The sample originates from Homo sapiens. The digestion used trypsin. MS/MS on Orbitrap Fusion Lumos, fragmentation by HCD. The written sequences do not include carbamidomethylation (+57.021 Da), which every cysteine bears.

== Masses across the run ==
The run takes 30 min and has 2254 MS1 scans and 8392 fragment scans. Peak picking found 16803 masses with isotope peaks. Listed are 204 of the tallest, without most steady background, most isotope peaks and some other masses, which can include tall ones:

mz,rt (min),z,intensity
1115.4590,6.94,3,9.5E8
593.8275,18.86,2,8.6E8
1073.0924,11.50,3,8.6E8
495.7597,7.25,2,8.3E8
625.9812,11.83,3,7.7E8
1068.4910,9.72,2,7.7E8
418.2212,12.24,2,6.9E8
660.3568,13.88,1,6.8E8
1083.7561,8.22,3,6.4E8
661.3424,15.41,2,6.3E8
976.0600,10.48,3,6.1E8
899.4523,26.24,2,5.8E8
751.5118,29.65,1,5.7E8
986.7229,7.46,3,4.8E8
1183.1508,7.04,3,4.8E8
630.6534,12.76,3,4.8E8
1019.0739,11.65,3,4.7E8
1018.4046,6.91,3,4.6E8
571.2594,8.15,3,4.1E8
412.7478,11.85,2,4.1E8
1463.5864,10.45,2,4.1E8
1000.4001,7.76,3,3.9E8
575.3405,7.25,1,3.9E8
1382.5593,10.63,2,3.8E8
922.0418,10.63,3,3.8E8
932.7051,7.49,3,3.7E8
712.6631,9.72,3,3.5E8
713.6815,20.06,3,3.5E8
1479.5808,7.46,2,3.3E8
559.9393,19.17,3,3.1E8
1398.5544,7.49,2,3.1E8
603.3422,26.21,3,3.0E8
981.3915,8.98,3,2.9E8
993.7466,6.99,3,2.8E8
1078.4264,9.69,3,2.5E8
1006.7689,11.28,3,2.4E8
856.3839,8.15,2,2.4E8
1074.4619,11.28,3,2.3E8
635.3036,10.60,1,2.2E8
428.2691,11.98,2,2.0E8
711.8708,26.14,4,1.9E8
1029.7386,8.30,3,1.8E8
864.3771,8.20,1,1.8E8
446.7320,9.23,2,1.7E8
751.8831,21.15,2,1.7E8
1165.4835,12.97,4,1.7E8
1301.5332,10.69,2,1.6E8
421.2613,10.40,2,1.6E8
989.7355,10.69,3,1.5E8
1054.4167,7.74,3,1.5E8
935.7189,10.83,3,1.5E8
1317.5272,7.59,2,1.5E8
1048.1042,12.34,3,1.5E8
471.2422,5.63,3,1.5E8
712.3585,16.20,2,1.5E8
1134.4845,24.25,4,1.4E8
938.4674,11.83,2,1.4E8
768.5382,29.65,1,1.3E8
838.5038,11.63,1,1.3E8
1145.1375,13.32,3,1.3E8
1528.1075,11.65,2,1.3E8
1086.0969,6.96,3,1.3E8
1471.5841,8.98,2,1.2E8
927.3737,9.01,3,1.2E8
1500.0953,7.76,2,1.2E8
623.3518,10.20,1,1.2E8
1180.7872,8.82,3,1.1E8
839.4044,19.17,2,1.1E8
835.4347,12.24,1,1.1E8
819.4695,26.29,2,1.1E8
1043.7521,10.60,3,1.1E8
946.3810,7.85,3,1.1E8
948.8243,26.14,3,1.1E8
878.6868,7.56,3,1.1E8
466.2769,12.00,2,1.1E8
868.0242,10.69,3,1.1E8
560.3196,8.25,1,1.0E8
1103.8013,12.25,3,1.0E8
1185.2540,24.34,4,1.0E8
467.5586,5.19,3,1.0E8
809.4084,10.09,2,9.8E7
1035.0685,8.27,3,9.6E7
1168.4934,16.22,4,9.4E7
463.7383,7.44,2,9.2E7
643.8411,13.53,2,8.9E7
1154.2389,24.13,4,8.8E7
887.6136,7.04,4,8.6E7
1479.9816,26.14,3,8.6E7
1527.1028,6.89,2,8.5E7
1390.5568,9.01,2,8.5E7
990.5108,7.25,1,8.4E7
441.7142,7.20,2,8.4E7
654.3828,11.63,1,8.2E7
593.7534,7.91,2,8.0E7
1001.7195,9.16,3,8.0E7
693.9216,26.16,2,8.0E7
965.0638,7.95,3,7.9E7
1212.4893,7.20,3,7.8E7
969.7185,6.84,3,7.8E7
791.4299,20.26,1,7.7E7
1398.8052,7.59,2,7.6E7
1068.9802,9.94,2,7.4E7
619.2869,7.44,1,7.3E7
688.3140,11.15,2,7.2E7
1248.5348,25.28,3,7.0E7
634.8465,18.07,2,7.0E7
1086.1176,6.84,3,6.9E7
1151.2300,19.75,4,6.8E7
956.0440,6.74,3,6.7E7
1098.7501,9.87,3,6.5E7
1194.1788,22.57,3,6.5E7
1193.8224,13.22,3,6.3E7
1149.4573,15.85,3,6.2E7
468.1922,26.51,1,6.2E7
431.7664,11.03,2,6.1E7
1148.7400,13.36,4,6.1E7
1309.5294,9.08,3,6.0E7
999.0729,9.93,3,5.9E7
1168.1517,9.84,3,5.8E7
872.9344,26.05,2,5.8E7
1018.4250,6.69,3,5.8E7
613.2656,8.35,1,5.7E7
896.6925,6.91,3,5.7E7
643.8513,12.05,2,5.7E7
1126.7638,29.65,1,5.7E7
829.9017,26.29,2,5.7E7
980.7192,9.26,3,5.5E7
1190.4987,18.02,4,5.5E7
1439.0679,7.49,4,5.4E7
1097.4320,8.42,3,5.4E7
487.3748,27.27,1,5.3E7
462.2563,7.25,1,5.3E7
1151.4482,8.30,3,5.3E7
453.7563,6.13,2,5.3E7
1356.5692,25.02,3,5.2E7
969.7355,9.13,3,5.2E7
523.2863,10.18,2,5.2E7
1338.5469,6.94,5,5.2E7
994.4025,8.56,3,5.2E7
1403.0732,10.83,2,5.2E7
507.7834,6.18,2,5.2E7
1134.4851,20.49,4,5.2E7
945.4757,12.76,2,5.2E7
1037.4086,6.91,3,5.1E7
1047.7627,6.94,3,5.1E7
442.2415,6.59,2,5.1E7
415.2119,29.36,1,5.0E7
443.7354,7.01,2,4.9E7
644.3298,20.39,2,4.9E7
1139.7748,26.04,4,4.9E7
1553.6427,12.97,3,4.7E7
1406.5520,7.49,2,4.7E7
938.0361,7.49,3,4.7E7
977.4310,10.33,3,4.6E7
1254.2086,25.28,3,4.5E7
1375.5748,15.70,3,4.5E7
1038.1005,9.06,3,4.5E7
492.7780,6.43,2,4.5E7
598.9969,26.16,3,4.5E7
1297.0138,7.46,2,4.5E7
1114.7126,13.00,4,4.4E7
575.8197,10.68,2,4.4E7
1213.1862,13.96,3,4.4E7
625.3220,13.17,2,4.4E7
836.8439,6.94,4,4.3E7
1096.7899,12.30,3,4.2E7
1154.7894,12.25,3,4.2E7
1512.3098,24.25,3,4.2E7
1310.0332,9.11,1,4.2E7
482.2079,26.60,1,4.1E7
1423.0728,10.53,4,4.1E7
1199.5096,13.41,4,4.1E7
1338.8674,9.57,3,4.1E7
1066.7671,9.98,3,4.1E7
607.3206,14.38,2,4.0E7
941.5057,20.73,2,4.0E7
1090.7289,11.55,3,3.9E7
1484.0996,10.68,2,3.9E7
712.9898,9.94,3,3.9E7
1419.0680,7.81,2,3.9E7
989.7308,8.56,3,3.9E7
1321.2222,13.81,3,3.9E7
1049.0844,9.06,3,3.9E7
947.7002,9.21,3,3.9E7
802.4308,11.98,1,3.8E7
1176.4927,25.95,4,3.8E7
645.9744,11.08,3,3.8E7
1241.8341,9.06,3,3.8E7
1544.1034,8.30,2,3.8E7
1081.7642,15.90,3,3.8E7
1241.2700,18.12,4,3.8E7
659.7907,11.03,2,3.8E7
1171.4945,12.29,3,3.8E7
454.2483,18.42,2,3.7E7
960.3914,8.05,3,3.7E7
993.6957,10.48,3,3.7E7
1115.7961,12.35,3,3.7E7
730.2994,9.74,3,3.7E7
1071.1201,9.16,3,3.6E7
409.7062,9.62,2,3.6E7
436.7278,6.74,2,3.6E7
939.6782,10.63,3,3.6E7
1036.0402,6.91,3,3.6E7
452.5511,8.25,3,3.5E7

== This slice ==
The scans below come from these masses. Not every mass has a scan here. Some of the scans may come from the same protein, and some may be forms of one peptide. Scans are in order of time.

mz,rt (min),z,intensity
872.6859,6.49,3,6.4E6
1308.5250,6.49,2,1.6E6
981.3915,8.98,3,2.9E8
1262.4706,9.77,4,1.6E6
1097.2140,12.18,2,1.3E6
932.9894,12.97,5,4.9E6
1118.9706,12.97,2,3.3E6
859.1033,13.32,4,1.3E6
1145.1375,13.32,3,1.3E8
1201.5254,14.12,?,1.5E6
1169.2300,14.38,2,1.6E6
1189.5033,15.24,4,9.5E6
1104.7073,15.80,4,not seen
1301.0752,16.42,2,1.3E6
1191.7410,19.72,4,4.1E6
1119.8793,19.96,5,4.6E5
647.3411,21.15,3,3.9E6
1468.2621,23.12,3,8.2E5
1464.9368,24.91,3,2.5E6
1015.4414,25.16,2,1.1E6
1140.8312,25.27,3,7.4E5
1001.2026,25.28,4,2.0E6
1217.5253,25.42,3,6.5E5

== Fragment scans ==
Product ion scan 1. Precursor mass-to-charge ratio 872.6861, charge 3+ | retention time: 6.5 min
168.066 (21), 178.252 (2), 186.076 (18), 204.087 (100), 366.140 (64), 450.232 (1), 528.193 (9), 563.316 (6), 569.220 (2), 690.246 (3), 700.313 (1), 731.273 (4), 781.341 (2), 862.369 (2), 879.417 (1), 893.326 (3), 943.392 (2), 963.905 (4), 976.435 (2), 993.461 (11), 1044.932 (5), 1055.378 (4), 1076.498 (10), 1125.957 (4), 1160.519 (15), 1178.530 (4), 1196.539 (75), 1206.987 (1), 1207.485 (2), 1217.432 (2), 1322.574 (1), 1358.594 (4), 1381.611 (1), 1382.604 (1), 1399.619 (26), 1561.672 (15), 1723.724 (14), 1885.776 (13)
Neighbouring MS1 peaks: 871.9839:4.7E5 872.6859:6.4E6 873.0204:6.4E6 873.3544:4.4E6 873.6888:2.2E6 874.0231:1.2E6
Peptide call: N[Glycan:HexNAc4Hex5]NSDISSTR (confidence 90%)
From: Immunoglobulin heavy constant mu (IGHM, P01871)
Fragment assignments:
168.066 21 ox HexNAc-2H2O
178.252 2 n/a
186.076 18 ox HexNAc-H2O
204.087 100 ox HexNAc
366.140 64 ox HexHexNAc
450.232 1 y4
528.193 9 ox Hex2HexNAc
563.316 6 y5
569.220 2 n/a
690.246 3 n/a
700.313 1 Y2++
731.273 4 n/a
781.341 2 Y3++
862.369 2 Y4++
879.417 1 y8
893.326 3 n/a
943.392 2 Y5++
963.905 4 n/a
976.435 2 n/a
993.461 11 Y0
1044.932 5 n/a
1055.378 4 n/a
1076.498 10 n/a
1125.957 4 n/a
1160.519 15 n/a
1178.530 4 n/a
1196.539 75 Y1
1206.987 1 n/a
1207.485 2 n/a
1217.432 2 n/a
1322.574 1 n/a
1358.594 4 n/a
1381.611 1 n/a
1382.604 1 n/a
1399.619 26 Y2
1561.672 15 Y3
1723.724 14 Y4
1885.776 13 Y5

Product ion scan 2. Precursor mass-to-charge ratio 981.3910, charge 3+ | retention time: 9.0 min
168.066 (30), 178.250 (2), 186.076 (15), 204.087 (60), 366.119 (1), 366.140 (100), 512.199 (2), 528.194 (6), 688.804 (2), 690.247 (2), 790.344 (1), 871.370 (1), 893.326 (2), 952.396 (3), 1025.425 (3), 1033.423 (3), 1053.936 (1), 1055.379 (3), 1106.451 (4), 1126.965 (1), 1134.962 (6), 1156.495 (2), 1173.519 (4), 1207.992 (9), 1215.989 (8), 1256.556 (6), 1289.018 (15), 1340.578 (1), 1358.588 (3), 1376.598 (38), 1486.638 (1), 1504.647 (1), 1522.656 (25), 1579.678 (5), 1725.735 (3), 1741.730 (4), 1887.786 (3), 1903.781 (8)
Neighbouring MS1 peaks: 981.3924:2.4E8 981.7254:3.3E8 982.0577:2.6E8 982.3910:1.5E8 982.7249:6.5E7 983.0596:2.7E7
Peptide call: none found

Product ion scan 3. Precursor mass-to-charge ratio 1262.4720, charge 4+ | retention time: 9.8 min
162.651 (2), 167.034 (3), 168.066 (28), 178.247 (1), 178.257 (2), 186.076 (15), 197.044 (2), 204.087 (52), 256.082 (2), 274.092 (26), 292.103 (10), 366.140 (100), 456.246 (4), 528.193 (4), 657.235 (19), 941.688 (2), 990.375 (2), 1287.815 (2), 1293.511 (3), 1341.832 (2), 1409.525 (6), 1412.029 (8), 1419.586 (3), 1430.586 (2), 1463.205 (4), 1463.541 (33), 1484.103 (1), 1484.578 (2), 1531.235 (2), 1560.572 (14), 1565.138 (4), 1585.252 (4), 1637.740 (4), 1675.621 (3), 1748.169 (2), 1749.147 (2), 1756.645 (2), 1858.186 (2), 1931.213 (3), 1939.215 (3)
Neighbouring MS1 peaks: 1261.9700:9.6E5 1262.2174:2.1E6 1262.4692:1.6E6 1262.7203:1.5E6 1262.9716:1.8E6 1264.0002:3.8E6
Peptide call: none found

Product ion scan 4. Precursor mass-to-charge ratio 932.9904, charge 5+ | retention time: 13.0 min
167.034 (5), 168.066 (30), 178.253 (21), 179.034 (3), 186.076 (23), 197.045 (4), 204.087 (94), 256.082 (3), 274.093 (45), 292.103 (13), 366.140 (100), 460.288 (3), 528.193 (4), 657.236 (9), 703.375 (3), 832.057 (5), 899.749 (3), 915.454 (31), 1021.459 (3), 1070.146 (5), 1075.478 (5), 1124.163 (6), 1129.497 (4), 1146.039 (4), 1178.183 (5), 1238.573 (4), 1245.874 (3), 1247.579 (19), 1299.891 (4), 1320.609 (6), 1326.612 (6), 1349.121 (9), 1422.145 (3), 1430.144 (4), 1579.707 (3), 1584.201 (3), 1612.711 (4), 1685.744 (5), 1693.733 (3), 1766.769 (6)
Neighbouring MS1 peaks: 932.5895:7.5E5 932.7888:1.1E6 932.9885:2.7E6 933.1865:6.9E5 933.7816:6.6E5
Peptide call: no reliable match

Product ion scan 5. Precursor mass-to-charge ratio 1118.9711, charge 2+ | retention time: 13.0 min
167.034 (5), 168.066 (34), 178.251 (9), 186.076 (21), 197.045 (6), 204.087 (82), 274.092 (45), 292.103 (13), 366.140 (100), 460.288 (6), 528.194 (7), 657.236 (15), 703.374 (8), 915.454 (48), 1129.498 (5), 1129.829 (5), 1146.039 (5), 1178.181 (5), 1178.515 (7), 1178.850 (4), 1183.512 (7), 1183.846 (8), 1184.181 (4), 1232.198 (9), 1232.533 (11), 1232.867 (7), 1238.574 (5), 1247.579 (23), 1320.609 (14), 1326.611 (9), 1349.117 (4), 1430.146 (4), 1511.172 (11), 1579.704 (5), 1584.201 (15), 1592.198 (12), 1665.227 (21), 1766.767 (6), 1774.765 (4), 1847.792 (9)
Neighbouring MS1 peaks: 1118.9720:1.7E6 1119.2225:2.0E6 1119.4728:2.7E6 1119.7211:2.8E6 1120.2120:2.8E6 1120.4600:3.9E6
Peptide call: not identified

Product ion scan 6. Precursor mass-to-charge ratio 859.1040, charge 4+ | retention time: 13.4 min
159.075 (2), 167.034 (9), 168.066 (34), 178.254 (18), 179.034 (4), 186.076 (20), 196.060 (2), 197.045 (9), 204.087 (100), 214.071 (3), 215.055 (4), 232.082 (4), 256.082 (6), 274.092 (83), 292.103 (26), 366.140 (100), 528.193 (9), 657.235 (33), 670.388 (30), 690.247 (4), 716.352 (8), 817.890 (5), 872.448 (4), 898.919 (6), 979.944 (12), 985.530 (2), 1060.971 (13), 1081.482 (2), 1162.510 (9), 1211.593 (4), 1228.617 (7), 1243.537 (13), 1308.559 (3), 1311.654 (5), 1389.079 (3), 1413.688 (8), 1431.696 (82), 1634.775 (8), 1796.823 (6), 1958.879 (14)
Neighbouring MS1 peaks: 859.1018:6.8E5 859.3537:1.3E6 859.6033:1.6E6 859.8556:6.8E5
Peptide call: EN[Glycan:HexNAc4Hex5NeuAc2]ISDPTSPLR (confidence 90%)
From: Immunoglobulin J chain (JCHAIN, P01591)
Fragment assignments:
159.075 2 n/a
167.034 9 n/a
168.066 34 ox HexNAc-2H2O
178.254 18 n/a
179.034 4 n/a
186.076 20 ox HexNAc-H2O
196.060 2 n/a
197.045 9 n/a
204.087 100 ox HexNAc
214.071 3 n/a
215.055 4 n/a
232.082 4 n/a
256.082 6 n/a
274.092 83 ox NeuAc-H2O
292.103 26 ox NeuAc
366.140 100 ox HexHexNAc
528.193 9 ox Hex2HexNAc
657.235 33 ox HexHexNAcNeuAc
670.388 30 y6
690.247 4 n/a
716.352 8 Y1++
817.890 5 Y2++
872.448 4 y8
898.919 6 Y3++
979.944 12 Y4++
985.530 2 y9
1060.971 13 Y5++
1081.482 2 n/a
1162.510 9 n/a
1211.593 4 n/a
1228.617 7 Y0
1243.537 13 n/a
1308.559 3 n/a
1311.654 5 n/a
1389.079 3 n/a
1413.688 8 n/a
1431.696 82 Y1
1634.775 8 Y2
1796.823 6 Y3
1958.879 14 Y4

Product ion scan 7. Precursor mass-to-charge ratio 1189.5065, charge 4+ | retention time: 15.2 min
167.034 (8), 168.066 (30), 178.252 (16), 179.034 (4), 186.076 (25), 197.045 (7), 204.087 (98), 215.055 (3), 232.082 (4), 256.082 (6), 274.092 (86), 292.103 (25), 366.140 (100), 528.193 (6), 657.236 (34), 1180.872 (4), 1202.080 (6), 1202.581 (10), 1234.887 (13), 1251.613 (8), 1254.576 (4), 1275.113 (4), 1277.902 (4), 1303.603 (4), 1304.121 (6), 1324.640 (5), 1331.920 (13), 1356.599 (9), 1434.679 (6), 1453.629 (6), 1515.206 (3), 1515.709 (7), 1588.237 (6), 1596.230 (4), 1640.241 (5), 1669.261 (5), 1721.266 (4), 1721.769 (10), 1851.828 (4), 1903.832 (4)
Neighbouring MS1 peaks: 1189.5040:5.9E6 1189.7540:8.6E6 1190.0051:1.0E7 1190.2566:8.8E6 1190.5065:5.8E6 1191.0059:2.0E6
Peptide call: none found

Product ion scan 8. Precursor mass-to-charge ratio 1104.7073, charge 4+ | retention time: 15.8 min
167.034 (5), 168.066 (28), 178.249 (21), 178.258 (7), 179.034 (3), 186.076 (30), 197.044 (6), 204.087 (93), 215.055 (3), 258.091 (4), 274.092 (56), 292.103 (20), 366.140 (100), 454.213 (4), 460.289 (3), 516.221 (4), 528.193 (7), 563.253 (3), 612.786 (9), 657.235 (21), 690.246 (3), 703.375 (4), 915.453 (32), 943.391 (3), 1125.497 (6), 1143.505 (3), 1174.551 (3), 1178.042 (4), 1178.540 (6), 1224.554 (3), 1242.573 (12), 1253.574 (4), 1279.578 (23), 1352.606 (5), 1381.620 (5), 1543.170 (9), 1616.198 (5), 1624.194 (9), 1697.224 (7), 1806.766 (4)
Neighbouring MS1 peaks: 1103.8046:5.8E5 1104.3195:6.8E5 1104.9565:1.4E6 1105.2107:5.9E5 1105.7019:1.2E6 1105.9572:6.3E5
Peptide call: GLTFQQN[Glycan:HexNAc4Hex5Fuc1NeuAc1]ASSM[Oxidation]CVPDQDTAIR with an M+1 precursor (confidence 90%)
From: Immunoglobulin heavy constant mu (IGHM, P01871) (or a close relative)
Fragment assignments:
167.034 5 n/a
168.066 28 ox HexNAc-2H2O
178.249 21 n/a
178.258 7 n/a
179.034 3 n/a
186.076 30 ox HexNAc-H2O
197.044 6 n/a
204.087 93 ox HexNAc
215.055 3 n/a
258.091 4 n/a
274.092 56 ox NeuAc-H2O
292.103 20 ox NeuAc
366.140 100 ox HexHexNAc
454.213 4 n/a
460.289 3 y4
516.221 4 n/a
528.193 7 ox Hex2HexNAc
563.253 3 n/a
612.786 9 n/a
657.235 21 ox HexHexNAcNeuAc
690.246 3 n/a
703.375 4 y6
915.453 32 y8
943.391 3 n/a
1125.497 6 n/a
1143.505 3 n/a
1174.551 3 y10
1178.042 4 Y0++
1178.540 6 Y0++ iso1
1224.554 3 n/a
1242.573 12 n/a
1253.574 4 n/a
1279.578 23 Y1++
1352.606 5 Y1+Fuc++
1381.620 5 n/a
1543.170 9 Y4++
1616.198 5 n/a
1624.194 9 Y5++
1697.224 7 n/a
1806.766 4 n/a

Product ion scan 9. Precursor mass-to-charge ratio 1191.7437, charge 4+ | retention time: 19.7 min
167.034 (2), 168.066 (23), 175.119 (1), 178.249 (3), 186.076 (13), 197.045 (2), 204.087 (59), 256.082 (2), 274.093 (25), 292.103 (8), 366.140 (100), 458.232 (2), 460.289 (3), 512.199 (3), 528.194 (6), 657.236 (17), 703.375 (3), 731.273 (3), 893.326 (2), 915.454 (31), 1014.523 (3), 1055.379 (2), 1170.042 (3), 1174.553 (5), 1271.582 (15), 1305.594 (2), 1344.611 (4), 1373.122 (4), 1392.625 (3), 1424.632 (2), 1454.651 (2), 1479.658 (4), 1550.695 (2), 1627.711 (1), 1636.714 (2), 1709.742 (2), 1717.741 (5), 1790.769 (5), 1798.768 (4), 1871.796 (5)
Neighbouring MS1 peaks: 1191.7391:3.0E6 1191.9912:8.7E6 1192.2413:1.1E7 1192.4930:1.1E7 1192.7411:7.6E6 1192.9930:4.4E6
Peptide call: GLTFQQN[Glycan:HexNAc5Hex6Fuc1NeuAc1]ASSMCVPDQDTAIR (confidence 90%)
From: Immunoglobulin heavy constant mu (IGHM, P01871) (or a close relative)
Fragment assignments:
167.034 2 n/a
168.066 23 ox HexNAc-2H2O
175.119 1 y1
178.249 3 n/a
186.076 13 ox HexNAc-H2O
197.045 2 n/a
204.087 59 ox HexNAc
256.082 2 n/a
274.093 25 ox NeuAc-H2O
292.103 8 ox NeuAc
366.140 100 ox HexHexNAc
458.232 2 y8++
460.289 3 y4
512.199 3 ox HexHexNAcFuc
528.194 6 ox Hex2HexNAc
657.236 17 ox HexHexNAcNeuAc
703.375 3 y6
731.273 3 n/a
893.326 2 n/a
915.454 31 y8
1014.523 3 y9
1055.379 2 n/a
1170.042 3 Y0++
1174.553 5 y10
1271.582 15 Y1++
1305.594 2 y11
1344.611 4 Y1+Fuc++
1373.122 4 Y2++
1392.625 3 y12
1424.632 2 b13
1454.651 2 n/a
1479.658 4 y13
1550.695 2 y14
1627.711 1 n/a
1636.714 2 b15
1709.742 2 n/a
1717.741 5 n/a
1790.769 5 n/a
1798.768 4 n/a
1871.796 5 n/a

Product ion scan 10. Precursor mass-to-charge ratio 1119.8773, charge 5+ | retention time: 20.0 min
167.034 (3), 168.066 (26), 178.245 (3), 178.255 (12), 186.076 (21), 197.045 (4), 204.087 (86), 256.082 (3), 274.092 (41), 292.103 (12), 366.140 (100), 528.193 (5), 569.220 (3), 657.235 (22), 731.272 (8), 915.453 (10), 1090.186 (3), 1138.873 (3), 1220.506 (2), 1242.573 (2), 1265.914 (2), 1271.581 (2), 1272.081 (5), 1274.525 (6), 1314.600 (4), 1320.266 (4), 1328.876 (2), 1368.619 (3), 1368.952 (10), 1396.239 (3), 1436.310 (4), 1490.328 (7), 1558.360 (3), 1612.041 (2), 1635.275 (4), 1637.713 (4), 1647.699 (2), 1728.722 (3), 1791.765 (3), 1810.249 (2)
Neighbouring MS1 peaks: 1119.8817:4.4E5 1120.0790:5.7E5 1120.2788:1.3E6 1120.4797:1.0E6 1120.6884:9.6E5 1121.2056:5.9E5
Peptide call: unknown

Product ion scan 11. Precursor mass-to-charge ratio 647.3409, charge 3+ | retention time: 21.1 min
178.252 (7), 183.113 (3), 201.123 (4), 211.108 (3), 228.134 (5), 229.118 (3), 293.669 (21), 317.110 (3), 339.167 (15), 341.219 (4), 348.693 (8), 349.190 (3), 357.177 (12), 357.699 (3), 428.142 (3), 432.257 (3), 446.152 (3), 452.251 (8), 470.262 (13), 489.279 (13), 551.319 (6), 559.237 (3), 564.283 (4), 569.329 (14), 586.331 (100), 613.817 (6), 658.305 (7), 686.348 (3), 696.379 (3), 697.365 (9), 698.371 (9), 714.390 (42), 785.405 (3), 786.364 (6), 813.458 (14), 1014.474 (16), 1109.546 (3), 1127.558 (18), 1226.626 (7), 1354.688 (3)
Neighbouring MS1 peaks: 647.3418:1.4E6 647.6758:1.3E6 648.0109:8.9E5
Peptide call: VKDQGSVVPESLKDQ[Deamidated]GPR (confidence 40%)
From: Microtubule-associated protein 6 (MAP6, Q96JE9), if the peptide is right
Fragment assignments:
178.252 7 n/a
183.113 3 n/a
201.123 4 n/a
211.108 3 n/a
228.134 5 n/a
229.118 3 n/a
293.669 21 n/a
317.110 3 n/a
339.167 15 n/a
341.219 4 n/a
348.693 8 n/a
349.190 3 n/a
357.177 12 n/a
357.699 3 n/a
428.142 3 n/a
432.257 3 n/a
446.152 3 n/a
452.251 8 n/a
470.262 13 n/a
489.279 13 n/a
551.319 6 n/a
559.237 3 n/a
564.283 4 y10++
569.329 14 n/a
586.331 100 n/a
613.817 6 y11++
658.305 7 n/a
686.348 3 n/a
696.379 3 n/a
697.365 9 n/a
698.371 9 n/a
714.390 42 n/a
785.405 3 n/a
786.364 6 n/a
813.458 14 n/a
1014.474 16 n/a
1109.546 3 b11-NH3
1127.558 18 y10
1226.626 7 y11
1354.688 3 n/a

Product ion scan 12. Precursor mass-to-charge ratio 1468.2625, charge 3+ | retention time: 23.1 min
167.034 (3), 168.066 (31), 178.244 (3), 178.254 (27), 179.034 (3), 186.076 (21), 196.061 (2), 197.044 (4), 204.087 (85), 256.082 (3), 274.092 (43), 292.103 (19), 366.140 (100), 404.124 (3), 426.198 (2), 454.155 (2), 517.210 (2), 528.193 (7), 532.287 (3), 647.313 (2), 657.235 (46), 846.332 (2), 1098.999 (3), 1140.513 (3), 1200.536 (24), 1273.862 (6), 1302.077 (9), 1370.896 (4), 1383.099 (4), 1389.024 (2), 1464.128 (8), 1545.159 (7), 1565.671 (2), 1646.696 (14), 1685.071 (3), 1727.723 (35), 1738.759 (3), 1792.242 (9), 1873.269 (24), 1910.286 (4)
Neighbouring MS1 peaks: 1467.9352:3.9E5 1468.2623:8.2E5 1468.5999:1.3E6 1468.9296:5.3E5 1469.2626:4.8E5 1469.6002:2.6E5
Peptide call: DQCIVDDITYNVN[Glycan:HexNAc4Hex5NeuAc2]DTFHK with an M+1 precursor (confidence 90%)
From: Fibronectin (FN1, P02751)
Fragment assignments:
167.034 3 n/a
168.066 31 ox HexNAc-2H2O
178.244 3 n/a
178.254 27 n/a
179.034 3 n/a
186.076 21 ox HexNAc-H2O
196.061 2 n/a
197.044 4 n/a
204.087 85 ox HexNAc
256.082 3 n/a
274.092 43 ox NeuAc-H2O
292.103 19 ox NeuAc
366.140 100 ox HexHexNAc
404.124 3 b3
426.198 2 n/a
454.155 2 n/a
517.210 2 b4
528.193 7 ox Hex2HexNAc
532.287 3 y4
647.313 2 y5
657.235 46 ox HexHexNAcNeuAc
846.332 2 b7
1098.999 3 Y0++
1140.513 3 n/a
1200.536 24 Y1++
1273.862 6 n/a
1302.077 9 Y2++
1370.896 4 n/a
1383.099 4 Y3++
1389.024 2 n/a
1464.128 8 Y4++
1545.159 7 Y5++
1565.671 2 n/a
1646.696 14 n/a
1685.071 3 n/a
1727.723 35 n/a
1738.759 3 n/a
1792.242 9 n/a
1873.269 24 n/a
1910.286 4 n/a

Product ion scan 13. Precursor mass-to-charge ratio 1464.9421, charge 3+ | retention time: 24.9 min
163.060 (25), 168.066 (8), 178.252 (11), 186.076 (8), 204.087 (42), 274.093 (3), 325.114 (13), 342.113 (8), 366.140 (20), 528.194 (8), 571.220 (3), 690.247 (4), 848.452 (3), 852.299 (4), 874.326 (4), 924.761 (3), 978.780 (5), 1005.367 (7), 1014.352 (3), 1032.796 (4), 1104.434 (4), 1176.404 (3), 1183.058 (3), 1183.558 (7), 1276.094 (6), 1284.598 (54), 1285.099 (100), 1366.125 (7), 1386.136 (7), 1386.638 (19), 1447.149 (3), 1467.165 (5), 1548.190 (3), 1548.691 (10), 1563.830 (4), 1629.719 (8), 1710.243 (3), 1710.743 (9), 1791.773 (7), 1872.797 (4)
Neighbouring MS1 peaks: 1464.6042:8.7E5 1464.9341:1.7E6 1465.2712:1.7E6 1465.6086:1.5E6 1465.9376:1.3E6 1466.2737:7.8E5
Peptide call: STGKPTLYNVSLVMSDTAGTCY carrying about 2028 Da of N-glycan of unsettled composition (confidence 90%)
From: Immunoglobulin mu heavy chain (P0DOX6)
Fragment assignments:
163.060 25 n/a
168.066 8 ox HexNAc-2H2O
178.252 11 n/a
186.076 8 ox HexNAc-H2O
204.087 42 ox HexNAc
274.093 3 ox NeuAc-H2O
325.114 13 n/a
342.113 8 y2
366.140 20 ox HexHexNAc
528.194 8 ox Hex2HexNAc
571.220 3 y5
690.247 4 n/a
848.452 3 b8
852.299 4 n/a
874.326 4 y8
924.761 3 n/a
978.780 5 n/a
1005.367 7 y9
1014.352 3 n/a
1032.796 4 n/a
1104.434 4 y10
1176.404 3 n/a
1183.058 3 Y0++
1183.558 7 Y0++ iso1
1276.094 6 n/a
1284.598 54 Y1++
1285.099 100 Y1++ iso1
1366.125 7 n/a
1386.136 7 Y2++
1386.638 19 Y2++ iso1
1447.149 3 n/a
1467.165 5 Y3++
1548.190 3 Y4++
1548.691 10 Y4++ iso1
1563.830 4 n/a
1629.719 8 n/a
1710.243 3 n/a
1710.743 9 n/a
1791.773 7 n/a
1872.797 4 n/a

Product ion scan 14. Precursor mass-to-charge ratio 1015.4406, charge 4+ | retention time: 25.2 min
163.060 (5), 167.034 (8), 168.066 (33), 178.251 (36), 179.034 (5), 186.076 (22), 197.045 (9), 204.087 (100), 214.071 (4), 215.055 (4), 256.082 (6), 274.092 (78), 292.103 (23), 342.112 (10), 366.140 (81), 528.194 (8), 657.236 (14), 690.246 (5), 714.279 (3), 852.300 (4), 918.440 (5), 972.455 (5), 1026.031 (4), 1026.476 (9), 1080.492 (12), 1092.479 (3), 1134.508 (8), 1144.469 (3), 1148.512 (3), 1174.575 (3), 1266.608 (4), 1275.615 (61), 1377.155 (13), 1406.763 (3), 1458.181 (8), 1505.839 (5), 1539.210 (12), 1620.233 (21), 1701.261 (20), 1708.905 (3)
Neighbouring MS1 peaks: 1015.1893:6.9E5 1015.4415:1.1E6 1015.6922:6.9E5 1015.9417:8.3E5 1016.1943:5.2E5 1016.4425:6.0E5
Peptide call: unassigned

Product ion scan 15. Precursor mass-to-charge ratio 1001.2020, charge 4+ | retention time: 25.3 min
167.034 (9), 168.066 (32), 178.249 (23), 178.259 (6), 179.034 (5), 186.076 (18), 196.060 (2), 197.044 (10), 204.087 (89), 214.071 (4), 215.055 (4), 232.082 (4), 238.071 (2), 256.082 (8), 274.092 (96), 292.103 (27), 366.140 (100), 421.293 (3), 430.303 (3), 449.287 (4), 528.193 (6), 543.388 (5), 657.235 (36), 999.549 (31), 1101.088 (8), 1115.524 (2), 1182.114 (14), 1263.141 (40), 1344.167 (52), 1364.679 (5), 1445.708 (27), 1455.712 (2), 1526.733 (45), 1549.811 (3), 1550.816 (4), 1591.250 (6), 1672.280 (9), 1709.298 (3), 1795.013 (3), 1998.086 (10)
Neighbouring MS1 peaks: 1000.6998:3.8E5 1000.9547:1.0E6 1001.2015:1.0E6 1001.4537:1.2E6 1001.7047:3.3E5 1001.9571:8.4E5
Peptide call: VVLHPN[Glycan:HexNAc4Hex5NeuAc2]YSQVDIGLIK with an M+2 precursor (confidence 90%)
From: Haptoglobin (HP, P00738)
Fragment assignments:
167.034 9 n/a
168.066 32 ox HexNAc-2H2O
178.249 23 n/a
178.259 6 n/a
179.034 5 n/a
186.076 18 ox HexNAc-H2O
196.060 2 n/a
197.044 10 n/a
204.087 89 ox HexNAc
214.071 4 n/a
215.055 4 n/a
232.082 4 n/a
238.071 2 n/a
256.082 8 n/a
274.092 96 ox NeuAc-H2O
292.103 27 ox NeuAc
366.140 100 ox HexHexNAc
421.293 3 a4
430.303 3 y4
449.287 4 b4
528.193 6 ox Hex2HexNAc
543.388 5 y5
657.235 36 ox HexHexNAcNeuAc
999.549 31 Y1++
1101.088 8 Y2++
1115.524 2 n/a
1182.114 14 Y3++
1263.141 40 Y4++
1344.167 52 Y5++
1364.679 5 n/a
1445.708 27 n/a
1455.712 2 n/a
1526.733 45 n/a
1549.811 3 n/a
1550.816 4 n/a
1591.250 6 n/a
1672.280 9 n/a
1709.298 3 n/a
1795.013 3 Y0
1998.086 10 Y1

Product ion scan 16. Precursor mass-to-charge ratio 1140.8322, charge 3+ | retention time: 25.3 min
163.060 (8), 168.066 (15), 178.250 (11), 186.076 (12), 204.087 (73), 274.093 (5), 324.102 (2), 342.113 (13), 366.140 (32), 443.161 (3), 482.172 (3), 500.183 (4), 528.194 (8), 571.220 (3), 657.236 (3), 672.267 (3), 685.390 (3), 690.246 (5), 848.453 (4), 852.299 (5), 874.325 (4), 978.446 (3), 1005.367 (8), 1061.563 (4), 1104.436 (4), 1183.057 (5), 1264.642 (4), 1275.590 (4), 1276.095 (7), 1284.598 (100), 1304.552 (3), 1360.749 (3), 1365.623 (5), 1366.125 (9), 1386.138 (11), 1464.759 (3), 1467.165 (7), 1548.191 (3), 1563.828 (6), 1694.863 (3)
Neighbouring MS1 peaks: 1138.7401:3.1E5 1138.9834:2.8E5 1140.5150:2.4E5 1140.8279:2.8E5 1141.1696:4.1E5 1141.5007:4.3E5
Peptide call: STGKPTLYNVSLVMSDTAGTCY, glycosylated (about 1054 Da of glycan, composition uncertain), taking the precursor as the M+1 isotope peak (confidence 90%)
From: Immunoglobulin mu heavy chain (P0DOX6)
Fragment assignments:
163.060 8 n/a
168.066 15 ox HexNAc-2H2O
178.250 11 n/a
186.076 12 ox HexNAc-H2O
204.087 73 ox HexNAc
274.093 5 n/a
324.102 2 y2-H2O
342.113 13 y2
366.140 32 ox HexHexNAc
443.161 3 y3
482.172 3 y4-H2O
500.183 4 y4
528.194 8 ox Hex2HexNAc
571.220 3 y5
657.236 3 n/a
672.267 3 y6
685.390 3 b7
690.246 5 n/a
848.453 4 b8
852.299 5 n/a
874.325 4 y8
978.446 3 Y3+++
1005.367 8 y9
1061.563 4 b10
1104.436 4 y10
1183.057 5 Y0++
1264.642 4 n/a
1275.590 4 n/a
1276.095 7 n/a
1284.598 100 Y1++
1304.552 3 y12
1360.749 3 b13
1365.623 5 n/a
1366.125 9 n/a
1386.138 11 Y2++
1464.759 3 n/a
1467.165 7 Y3++
1548.191 3 Y4++
1563.828 6 n/a
1694.863 3 n/a

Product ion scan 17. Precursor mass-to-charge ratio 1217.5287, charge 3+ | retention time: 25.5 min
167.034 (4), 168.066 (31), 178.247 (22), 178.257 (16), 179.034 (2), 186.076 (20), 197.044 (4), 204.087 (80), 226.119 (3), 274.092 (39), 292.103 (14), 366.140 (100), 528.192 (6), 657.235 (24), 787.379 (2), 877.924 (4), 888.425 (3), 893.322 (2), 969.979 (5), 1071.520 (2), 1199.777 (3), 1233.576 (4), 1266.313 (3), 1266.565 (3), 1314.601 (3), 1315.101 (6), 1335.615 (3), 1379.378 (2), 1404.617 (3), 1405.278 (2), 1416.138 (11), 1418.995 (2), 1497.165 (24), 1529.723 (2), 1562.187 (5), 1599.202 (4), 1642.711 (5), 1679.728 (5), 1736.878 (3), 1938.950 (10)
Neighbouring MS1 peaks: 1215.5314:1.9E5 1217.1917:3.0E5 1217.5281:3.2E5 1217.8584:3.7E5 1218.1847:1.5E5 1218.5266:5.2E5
Peptide call: no reliable match

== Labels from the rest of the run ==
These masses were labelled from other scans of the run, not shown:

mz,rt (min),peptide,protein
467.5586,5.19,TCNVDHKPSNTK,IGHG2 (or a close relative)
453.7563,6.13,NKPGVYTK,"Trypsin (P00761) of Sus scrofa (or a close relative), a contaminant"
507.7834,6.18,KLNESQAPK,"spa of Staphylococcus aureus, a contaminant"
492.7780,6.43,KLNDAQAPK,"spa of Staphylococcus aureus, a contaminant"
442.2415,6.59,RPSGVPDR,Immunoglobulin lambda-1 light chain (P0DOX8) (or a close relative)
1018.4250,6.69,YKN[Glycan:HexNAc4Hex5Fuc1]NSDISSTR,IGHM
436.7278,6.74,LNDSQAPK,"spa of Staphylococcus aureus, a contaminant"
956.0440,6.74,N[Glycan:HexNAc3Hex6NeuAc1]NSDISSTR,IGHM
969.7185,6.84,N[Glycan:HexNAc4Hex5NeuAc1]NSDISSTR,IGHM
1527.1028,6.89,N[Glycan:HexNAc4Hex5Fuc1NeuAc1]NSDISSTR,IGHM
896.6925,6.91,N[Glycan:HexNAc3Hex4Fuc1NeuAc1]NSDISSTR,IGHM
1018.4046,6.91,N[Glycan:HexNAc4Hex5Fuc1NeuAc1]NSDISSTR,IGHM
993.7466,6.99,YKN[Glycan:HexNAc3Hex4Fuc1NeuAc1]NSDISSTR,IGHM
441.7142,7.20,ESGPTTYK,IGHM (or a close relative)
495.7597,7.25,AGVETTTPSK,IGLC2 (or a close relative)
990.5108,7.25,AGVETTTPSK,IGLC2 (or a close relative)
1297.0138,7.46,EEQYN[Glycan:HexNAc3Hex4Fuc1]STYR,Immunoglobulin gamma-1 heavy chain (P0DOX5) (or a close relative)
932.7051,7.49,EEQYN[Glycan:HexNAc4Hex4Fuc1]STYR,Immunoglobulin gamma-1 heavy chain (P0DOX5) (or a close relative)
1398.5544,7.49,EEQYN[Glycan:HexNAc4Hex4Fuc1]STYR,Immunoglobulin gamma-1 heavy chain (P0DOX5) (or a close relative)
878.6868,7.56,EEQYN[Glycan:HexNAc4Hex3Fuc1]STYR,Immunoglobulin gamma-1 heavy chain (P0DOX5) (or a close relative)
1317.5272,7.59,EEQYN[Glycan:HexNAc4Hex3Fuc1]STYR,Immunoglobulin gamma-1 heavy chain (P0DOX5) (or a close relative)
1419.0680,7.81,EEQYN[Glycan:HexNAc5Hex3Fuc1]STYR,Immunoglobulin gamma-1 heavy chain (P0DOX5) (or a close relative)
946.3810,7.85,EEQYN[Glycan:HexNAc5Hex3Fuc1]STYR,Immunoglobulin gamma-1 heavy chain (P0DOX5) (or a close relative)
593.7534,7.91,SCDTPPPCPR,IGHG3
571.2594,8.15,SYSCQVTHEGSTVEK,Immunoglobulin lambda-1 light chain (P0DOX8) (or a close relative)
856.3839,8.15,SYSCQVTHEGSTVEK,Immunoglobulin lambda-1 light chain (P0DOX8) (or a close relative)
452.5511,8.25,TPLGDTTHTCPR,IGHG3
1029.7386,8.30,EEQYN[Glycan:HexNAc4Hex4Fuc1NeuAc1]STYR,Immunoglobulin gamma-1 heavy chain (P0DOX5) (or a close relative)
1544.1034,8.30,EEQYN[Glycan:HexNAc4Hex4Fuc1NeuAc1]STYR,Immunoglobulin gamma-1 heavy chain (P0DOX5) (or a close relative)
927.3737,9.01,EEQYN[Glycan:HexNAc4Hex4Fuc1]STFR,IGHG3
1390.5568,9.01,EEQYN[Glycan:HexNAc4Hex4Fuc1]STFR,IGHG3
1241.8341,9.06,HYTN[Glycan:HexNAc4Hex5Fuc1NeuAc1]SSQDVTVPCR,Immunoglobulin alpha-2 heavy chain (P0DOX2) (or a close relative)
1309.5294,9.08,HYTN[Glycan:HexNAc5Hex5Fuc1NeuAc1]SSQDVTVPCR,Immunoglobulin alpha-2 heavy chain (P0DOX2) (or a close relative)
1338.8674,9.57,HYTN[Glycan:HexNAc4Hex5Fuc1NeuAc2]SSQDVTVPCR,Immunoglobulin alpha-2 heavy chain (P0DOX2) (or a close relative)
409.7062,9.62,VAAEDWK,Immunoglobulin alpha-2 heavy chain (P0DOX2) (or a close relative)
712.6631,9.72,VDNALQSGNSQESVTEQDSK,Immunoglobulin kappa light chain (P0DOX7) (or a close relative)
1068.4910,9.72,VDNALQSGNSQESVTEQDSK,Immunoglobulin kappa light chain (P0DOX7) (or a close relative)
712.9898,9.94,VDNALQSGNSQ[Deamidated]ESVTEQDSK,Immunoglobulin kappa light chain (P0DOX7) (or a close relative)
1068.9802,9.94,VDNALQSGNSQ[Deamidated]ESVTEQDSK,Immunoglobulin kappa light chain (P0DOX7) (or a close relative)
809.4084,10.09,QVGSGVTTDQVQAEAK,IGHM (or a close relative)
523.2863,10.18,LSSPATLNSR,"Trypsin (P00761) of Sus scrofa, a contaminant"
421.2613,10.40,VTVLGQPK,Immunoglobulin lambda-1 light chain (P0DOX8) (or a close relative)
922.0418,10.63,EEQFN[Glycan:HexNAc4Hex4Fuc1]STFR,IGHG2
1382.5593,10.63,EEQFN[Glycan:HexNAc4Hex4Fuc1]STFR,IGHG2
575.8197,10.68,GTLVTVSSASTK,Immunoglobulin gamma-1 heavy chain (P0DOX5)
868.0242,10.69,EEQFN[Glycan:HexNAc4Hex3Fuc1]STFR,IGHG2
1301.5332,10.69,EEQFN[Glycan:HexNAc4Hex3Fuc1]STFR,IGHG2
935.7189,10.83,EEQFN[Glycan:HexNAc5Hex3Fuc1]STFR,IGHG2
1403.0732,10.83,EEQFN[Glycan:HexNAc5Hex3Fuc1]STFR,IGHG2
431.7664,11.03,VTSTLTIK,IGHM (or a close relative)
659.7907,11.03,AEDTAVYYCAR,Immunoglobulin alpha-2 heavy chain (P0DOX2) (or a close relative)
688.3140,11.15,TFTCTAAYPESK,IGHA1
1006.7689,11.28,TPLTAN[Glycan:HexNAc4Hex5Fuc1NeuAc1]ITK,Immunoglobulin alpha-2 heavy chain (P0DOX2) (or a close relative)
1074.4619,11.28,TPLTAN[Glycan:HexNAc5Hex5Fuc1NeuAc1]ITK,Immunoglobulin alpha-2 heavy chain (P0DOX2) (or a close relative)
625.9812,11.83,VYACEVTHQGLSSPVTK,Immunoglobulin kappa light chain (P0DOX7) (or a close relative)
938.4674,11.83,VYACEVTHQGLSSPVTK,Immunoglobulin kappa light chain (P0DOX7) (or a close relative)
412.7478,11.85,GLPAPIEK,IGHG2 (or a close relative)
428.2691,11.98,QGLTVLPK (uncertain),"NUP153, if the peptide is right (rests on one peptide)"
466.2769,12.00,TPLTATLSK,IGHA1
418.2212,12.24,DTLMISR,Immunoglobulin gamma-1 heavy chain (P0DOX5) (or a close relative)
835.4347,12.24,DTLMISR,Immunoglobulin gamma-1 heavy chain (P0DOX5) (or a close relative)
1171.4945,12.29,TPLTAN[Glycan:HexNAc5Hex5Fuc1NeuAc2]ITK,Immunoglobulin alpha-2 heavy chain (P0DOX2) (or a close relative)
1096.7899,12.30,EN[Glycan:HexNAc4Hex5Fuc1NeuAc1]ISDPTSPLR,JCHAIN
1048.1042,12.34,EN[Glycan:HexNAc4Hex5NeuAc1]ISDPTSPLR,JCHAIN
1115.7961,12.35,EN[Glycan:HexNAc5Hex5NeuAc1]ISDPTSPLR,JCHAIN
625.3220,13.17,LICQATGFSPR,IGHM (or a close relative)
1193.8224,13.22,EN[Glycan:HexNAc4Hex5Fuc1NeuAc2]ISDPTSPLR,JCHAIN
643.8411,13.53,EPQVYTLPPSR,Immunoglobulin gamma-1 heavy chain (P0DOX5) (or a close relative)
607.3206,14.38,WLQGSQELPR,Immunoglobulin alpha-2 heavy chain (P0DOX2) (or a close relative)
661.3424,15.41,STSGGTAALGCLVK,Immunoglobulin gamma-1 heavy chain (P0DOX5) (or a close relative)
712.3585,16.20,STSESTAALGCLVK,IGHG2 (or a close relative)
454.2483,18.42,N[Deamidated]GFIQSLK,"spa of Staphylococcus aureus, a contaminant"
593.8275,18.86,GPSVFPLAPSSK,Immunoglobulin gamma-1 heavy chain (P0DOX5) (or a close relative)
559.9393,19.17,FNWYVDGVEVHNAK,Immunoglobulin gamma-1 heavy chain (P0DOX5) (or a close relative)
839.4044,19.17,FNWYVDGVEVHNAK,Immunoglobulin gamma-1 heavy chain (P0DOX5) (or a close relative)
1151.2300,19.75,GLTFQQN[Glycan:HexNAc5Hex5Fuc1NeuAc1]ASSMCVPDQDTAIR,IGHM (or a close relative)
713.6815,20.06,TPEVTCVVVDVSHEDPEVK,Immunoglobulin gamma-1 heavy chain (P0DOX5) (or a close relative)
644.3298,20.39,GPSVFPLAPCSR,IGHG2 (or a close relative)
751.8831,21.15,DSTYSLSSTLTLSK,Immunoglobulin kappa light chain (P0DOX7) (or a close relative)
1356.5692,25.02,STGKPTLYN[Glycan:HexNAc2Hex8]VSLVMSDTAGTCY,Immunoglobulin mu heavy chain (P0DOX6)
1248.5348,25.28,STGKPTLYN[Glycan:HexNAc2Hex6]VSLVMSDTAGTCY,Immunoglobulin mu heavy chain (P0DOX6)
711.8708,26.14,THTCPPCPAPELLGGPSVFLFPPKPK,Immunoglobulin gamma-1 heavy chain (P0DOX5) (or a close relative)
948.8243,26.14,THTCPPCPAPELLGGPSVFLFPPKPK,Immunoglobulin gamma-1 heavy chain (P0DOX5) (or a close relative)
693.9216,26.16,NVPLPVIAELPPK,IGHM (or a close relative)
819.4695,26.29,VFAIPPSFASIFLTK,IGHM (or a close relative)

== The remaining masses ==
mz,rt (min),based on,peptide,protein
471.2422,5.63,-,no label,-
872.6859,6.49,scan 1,N[Glycan:HexNAc4Hex5]NSDISSTR,IGHM
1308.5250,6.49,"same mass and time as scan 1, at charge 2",N[Glycan:HexNAc4Hex5]NSDISSTR,IGHM
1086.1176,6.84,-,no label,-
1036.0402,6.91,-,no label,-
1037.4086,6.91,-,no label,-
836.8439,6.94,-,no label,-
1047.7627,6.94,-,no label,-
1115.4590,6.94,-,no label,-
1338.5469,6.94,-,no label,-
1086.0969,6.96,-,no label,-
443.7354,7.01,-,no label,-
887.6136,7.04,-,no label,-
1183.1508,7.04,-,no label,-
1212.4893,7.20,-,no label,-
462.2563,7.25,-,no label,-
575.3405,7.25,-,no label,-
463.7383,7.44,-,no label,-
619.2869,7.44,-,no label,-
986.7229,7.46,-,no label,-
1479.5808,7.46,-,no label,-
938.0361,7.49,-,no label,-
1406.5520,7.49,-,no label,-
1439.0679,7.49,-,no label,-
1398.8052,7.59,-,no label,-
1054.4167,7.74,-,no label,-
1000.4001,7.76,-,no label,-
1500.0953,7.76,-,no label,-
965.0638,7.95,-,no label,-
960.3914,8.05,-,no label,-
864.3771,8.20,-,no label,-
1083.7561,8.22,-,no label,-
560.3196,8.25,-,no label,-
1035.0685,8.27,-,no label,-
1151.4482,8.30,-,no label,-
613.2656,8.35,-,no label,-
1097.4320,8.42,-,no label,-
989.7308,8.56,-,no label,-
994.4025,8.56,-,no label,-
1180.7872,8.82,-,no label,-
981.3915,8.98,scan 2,no label,-
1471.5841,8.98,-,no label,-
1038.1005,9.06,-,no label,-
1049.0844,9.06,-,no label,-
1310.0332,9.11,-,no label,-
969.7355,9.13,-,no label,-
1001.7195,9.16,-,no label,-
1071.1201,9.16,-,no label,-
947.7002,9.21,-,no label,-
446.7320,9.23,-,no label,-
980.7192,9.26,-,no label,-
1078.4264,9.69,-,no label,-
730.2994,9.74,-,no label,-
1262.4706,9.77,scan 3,no label,-
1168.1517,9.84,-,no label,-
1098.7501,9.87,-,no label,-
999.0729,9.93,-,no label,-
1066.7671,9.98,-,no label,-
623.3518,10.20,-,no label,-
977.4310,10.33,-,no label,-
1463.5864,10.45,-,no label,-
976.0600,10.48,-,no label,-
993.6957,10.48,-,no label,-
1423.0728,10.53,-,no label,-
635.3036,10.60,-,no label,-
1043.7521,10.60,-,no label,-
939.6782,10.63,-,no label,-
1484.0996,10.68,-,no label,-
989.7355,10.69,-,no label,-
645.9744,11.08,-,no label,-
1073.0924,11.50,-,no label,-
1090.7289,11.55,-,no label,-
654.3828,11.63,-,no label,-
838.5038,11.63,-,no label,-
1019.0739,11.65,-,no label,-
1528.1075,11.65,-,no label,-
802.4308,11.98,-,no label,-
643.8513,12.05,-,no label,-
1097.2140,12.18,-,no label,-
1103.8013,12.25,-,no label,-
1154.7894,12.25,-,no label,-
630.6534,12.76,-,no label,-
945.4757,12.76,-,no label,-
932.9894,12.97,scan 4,no label,-
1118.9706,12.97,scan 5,no label,-
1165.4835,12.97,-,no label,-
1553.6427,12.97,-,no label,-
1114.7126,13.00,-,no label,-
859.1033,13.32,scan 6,EN[Glycan:HexNAc4Hex5NeuAc2]ISDPTSPLR,JCHAIN
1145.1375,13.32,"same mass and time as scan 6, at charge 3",EN[Glycan:HexNAc4Hex5NeuAc2]ISDPTSPLR,JCHAIN
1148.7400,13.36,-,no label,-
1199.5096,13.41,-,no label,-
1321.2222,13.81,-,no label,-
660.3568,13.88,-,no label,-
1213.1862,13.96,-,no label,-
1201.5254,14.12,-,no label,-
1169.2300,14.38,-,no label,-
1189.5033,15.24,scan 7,no label,-
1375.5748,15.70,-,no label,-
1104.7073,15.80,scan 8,GLTFQQN[Glycan:HexNAc4Hex5Fuc1NeuAc1]ASSM[Oxidation]CVPDQDTAIR with an M+1 precursor,IGHM (or a close relative)
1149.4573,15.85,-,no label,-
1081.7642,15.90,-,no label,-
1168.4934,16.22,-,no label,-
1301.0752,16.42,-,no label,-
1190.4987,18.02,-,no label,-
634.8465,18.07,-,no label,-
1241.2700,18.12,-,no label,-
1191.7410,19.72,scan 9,GLTFQQN[Glycan:HexNAc5Hex6Fuc1NeuAc1]ASSMCVPDQDTAIR,IGHM (or a close relative)
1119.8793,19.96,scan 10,no label,-
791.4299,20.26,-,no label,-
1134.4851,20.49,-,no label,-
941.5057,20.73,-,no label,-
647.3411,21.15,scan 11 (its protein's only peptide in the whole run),VKDQGSVVPESLKDQ[Deamidated]GPR (only a guess),"MAP6, if the peptide is right (rests on one peptide)"
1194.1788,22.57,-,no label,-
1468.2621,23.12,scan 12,DQCIVDDITYNVN[Glycan:HexNAc4Hex5NeuAc2]DTFHK with an M+1 precursor,FN1
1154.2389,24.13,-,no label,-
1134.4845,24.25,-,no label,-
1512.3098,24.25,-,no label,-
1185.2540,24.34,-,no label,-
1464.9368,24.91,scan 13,"STGKPTLYNVSLVMSDTAGTCY, glycosylated (about 2028 Da of glycan, composition uncertain)",Immunoglobulin mu heavy chain (P0DOX6)
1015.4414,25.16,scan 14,no label,-
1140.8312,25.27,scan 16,"STGKPTLYNVSLVMSDTAGTCY, glycosylated (about 1054 Da of glycan, composition uncertain), taking the precursor as the M+1 isotope peak",Immunoglobulin mu heavy chain (P0DOX6)
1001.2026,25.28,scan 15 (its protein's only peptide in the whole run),VVLHPN[Glycan:HexNAc4Hex5NeuAc2]YSQVDIGLIK with an M+2 precursor,HP (rests on one peptide)
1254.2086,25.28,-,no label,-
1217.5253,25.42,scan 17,no label,-
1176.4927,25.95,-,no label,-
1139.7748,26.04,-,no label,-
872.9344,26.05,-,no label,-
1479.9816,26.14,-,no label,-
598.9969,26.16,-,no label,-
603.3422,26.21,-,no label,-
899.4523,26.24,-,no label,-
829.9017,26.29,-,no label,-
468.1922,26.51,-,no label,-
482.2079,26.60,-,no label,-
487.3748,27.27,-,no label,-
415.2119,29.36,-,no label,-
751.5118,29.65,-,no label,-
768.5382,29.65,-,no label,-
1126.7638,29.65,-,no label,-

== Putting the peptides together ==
- Scans 1, 8 and 9: 2 peptides of Immunoglobulin heavy constant mu (IGHM, P01871). These scans cover residues 46-54 and 203-223 of its 474 residues. 1 of the peptides could also come from a close relative.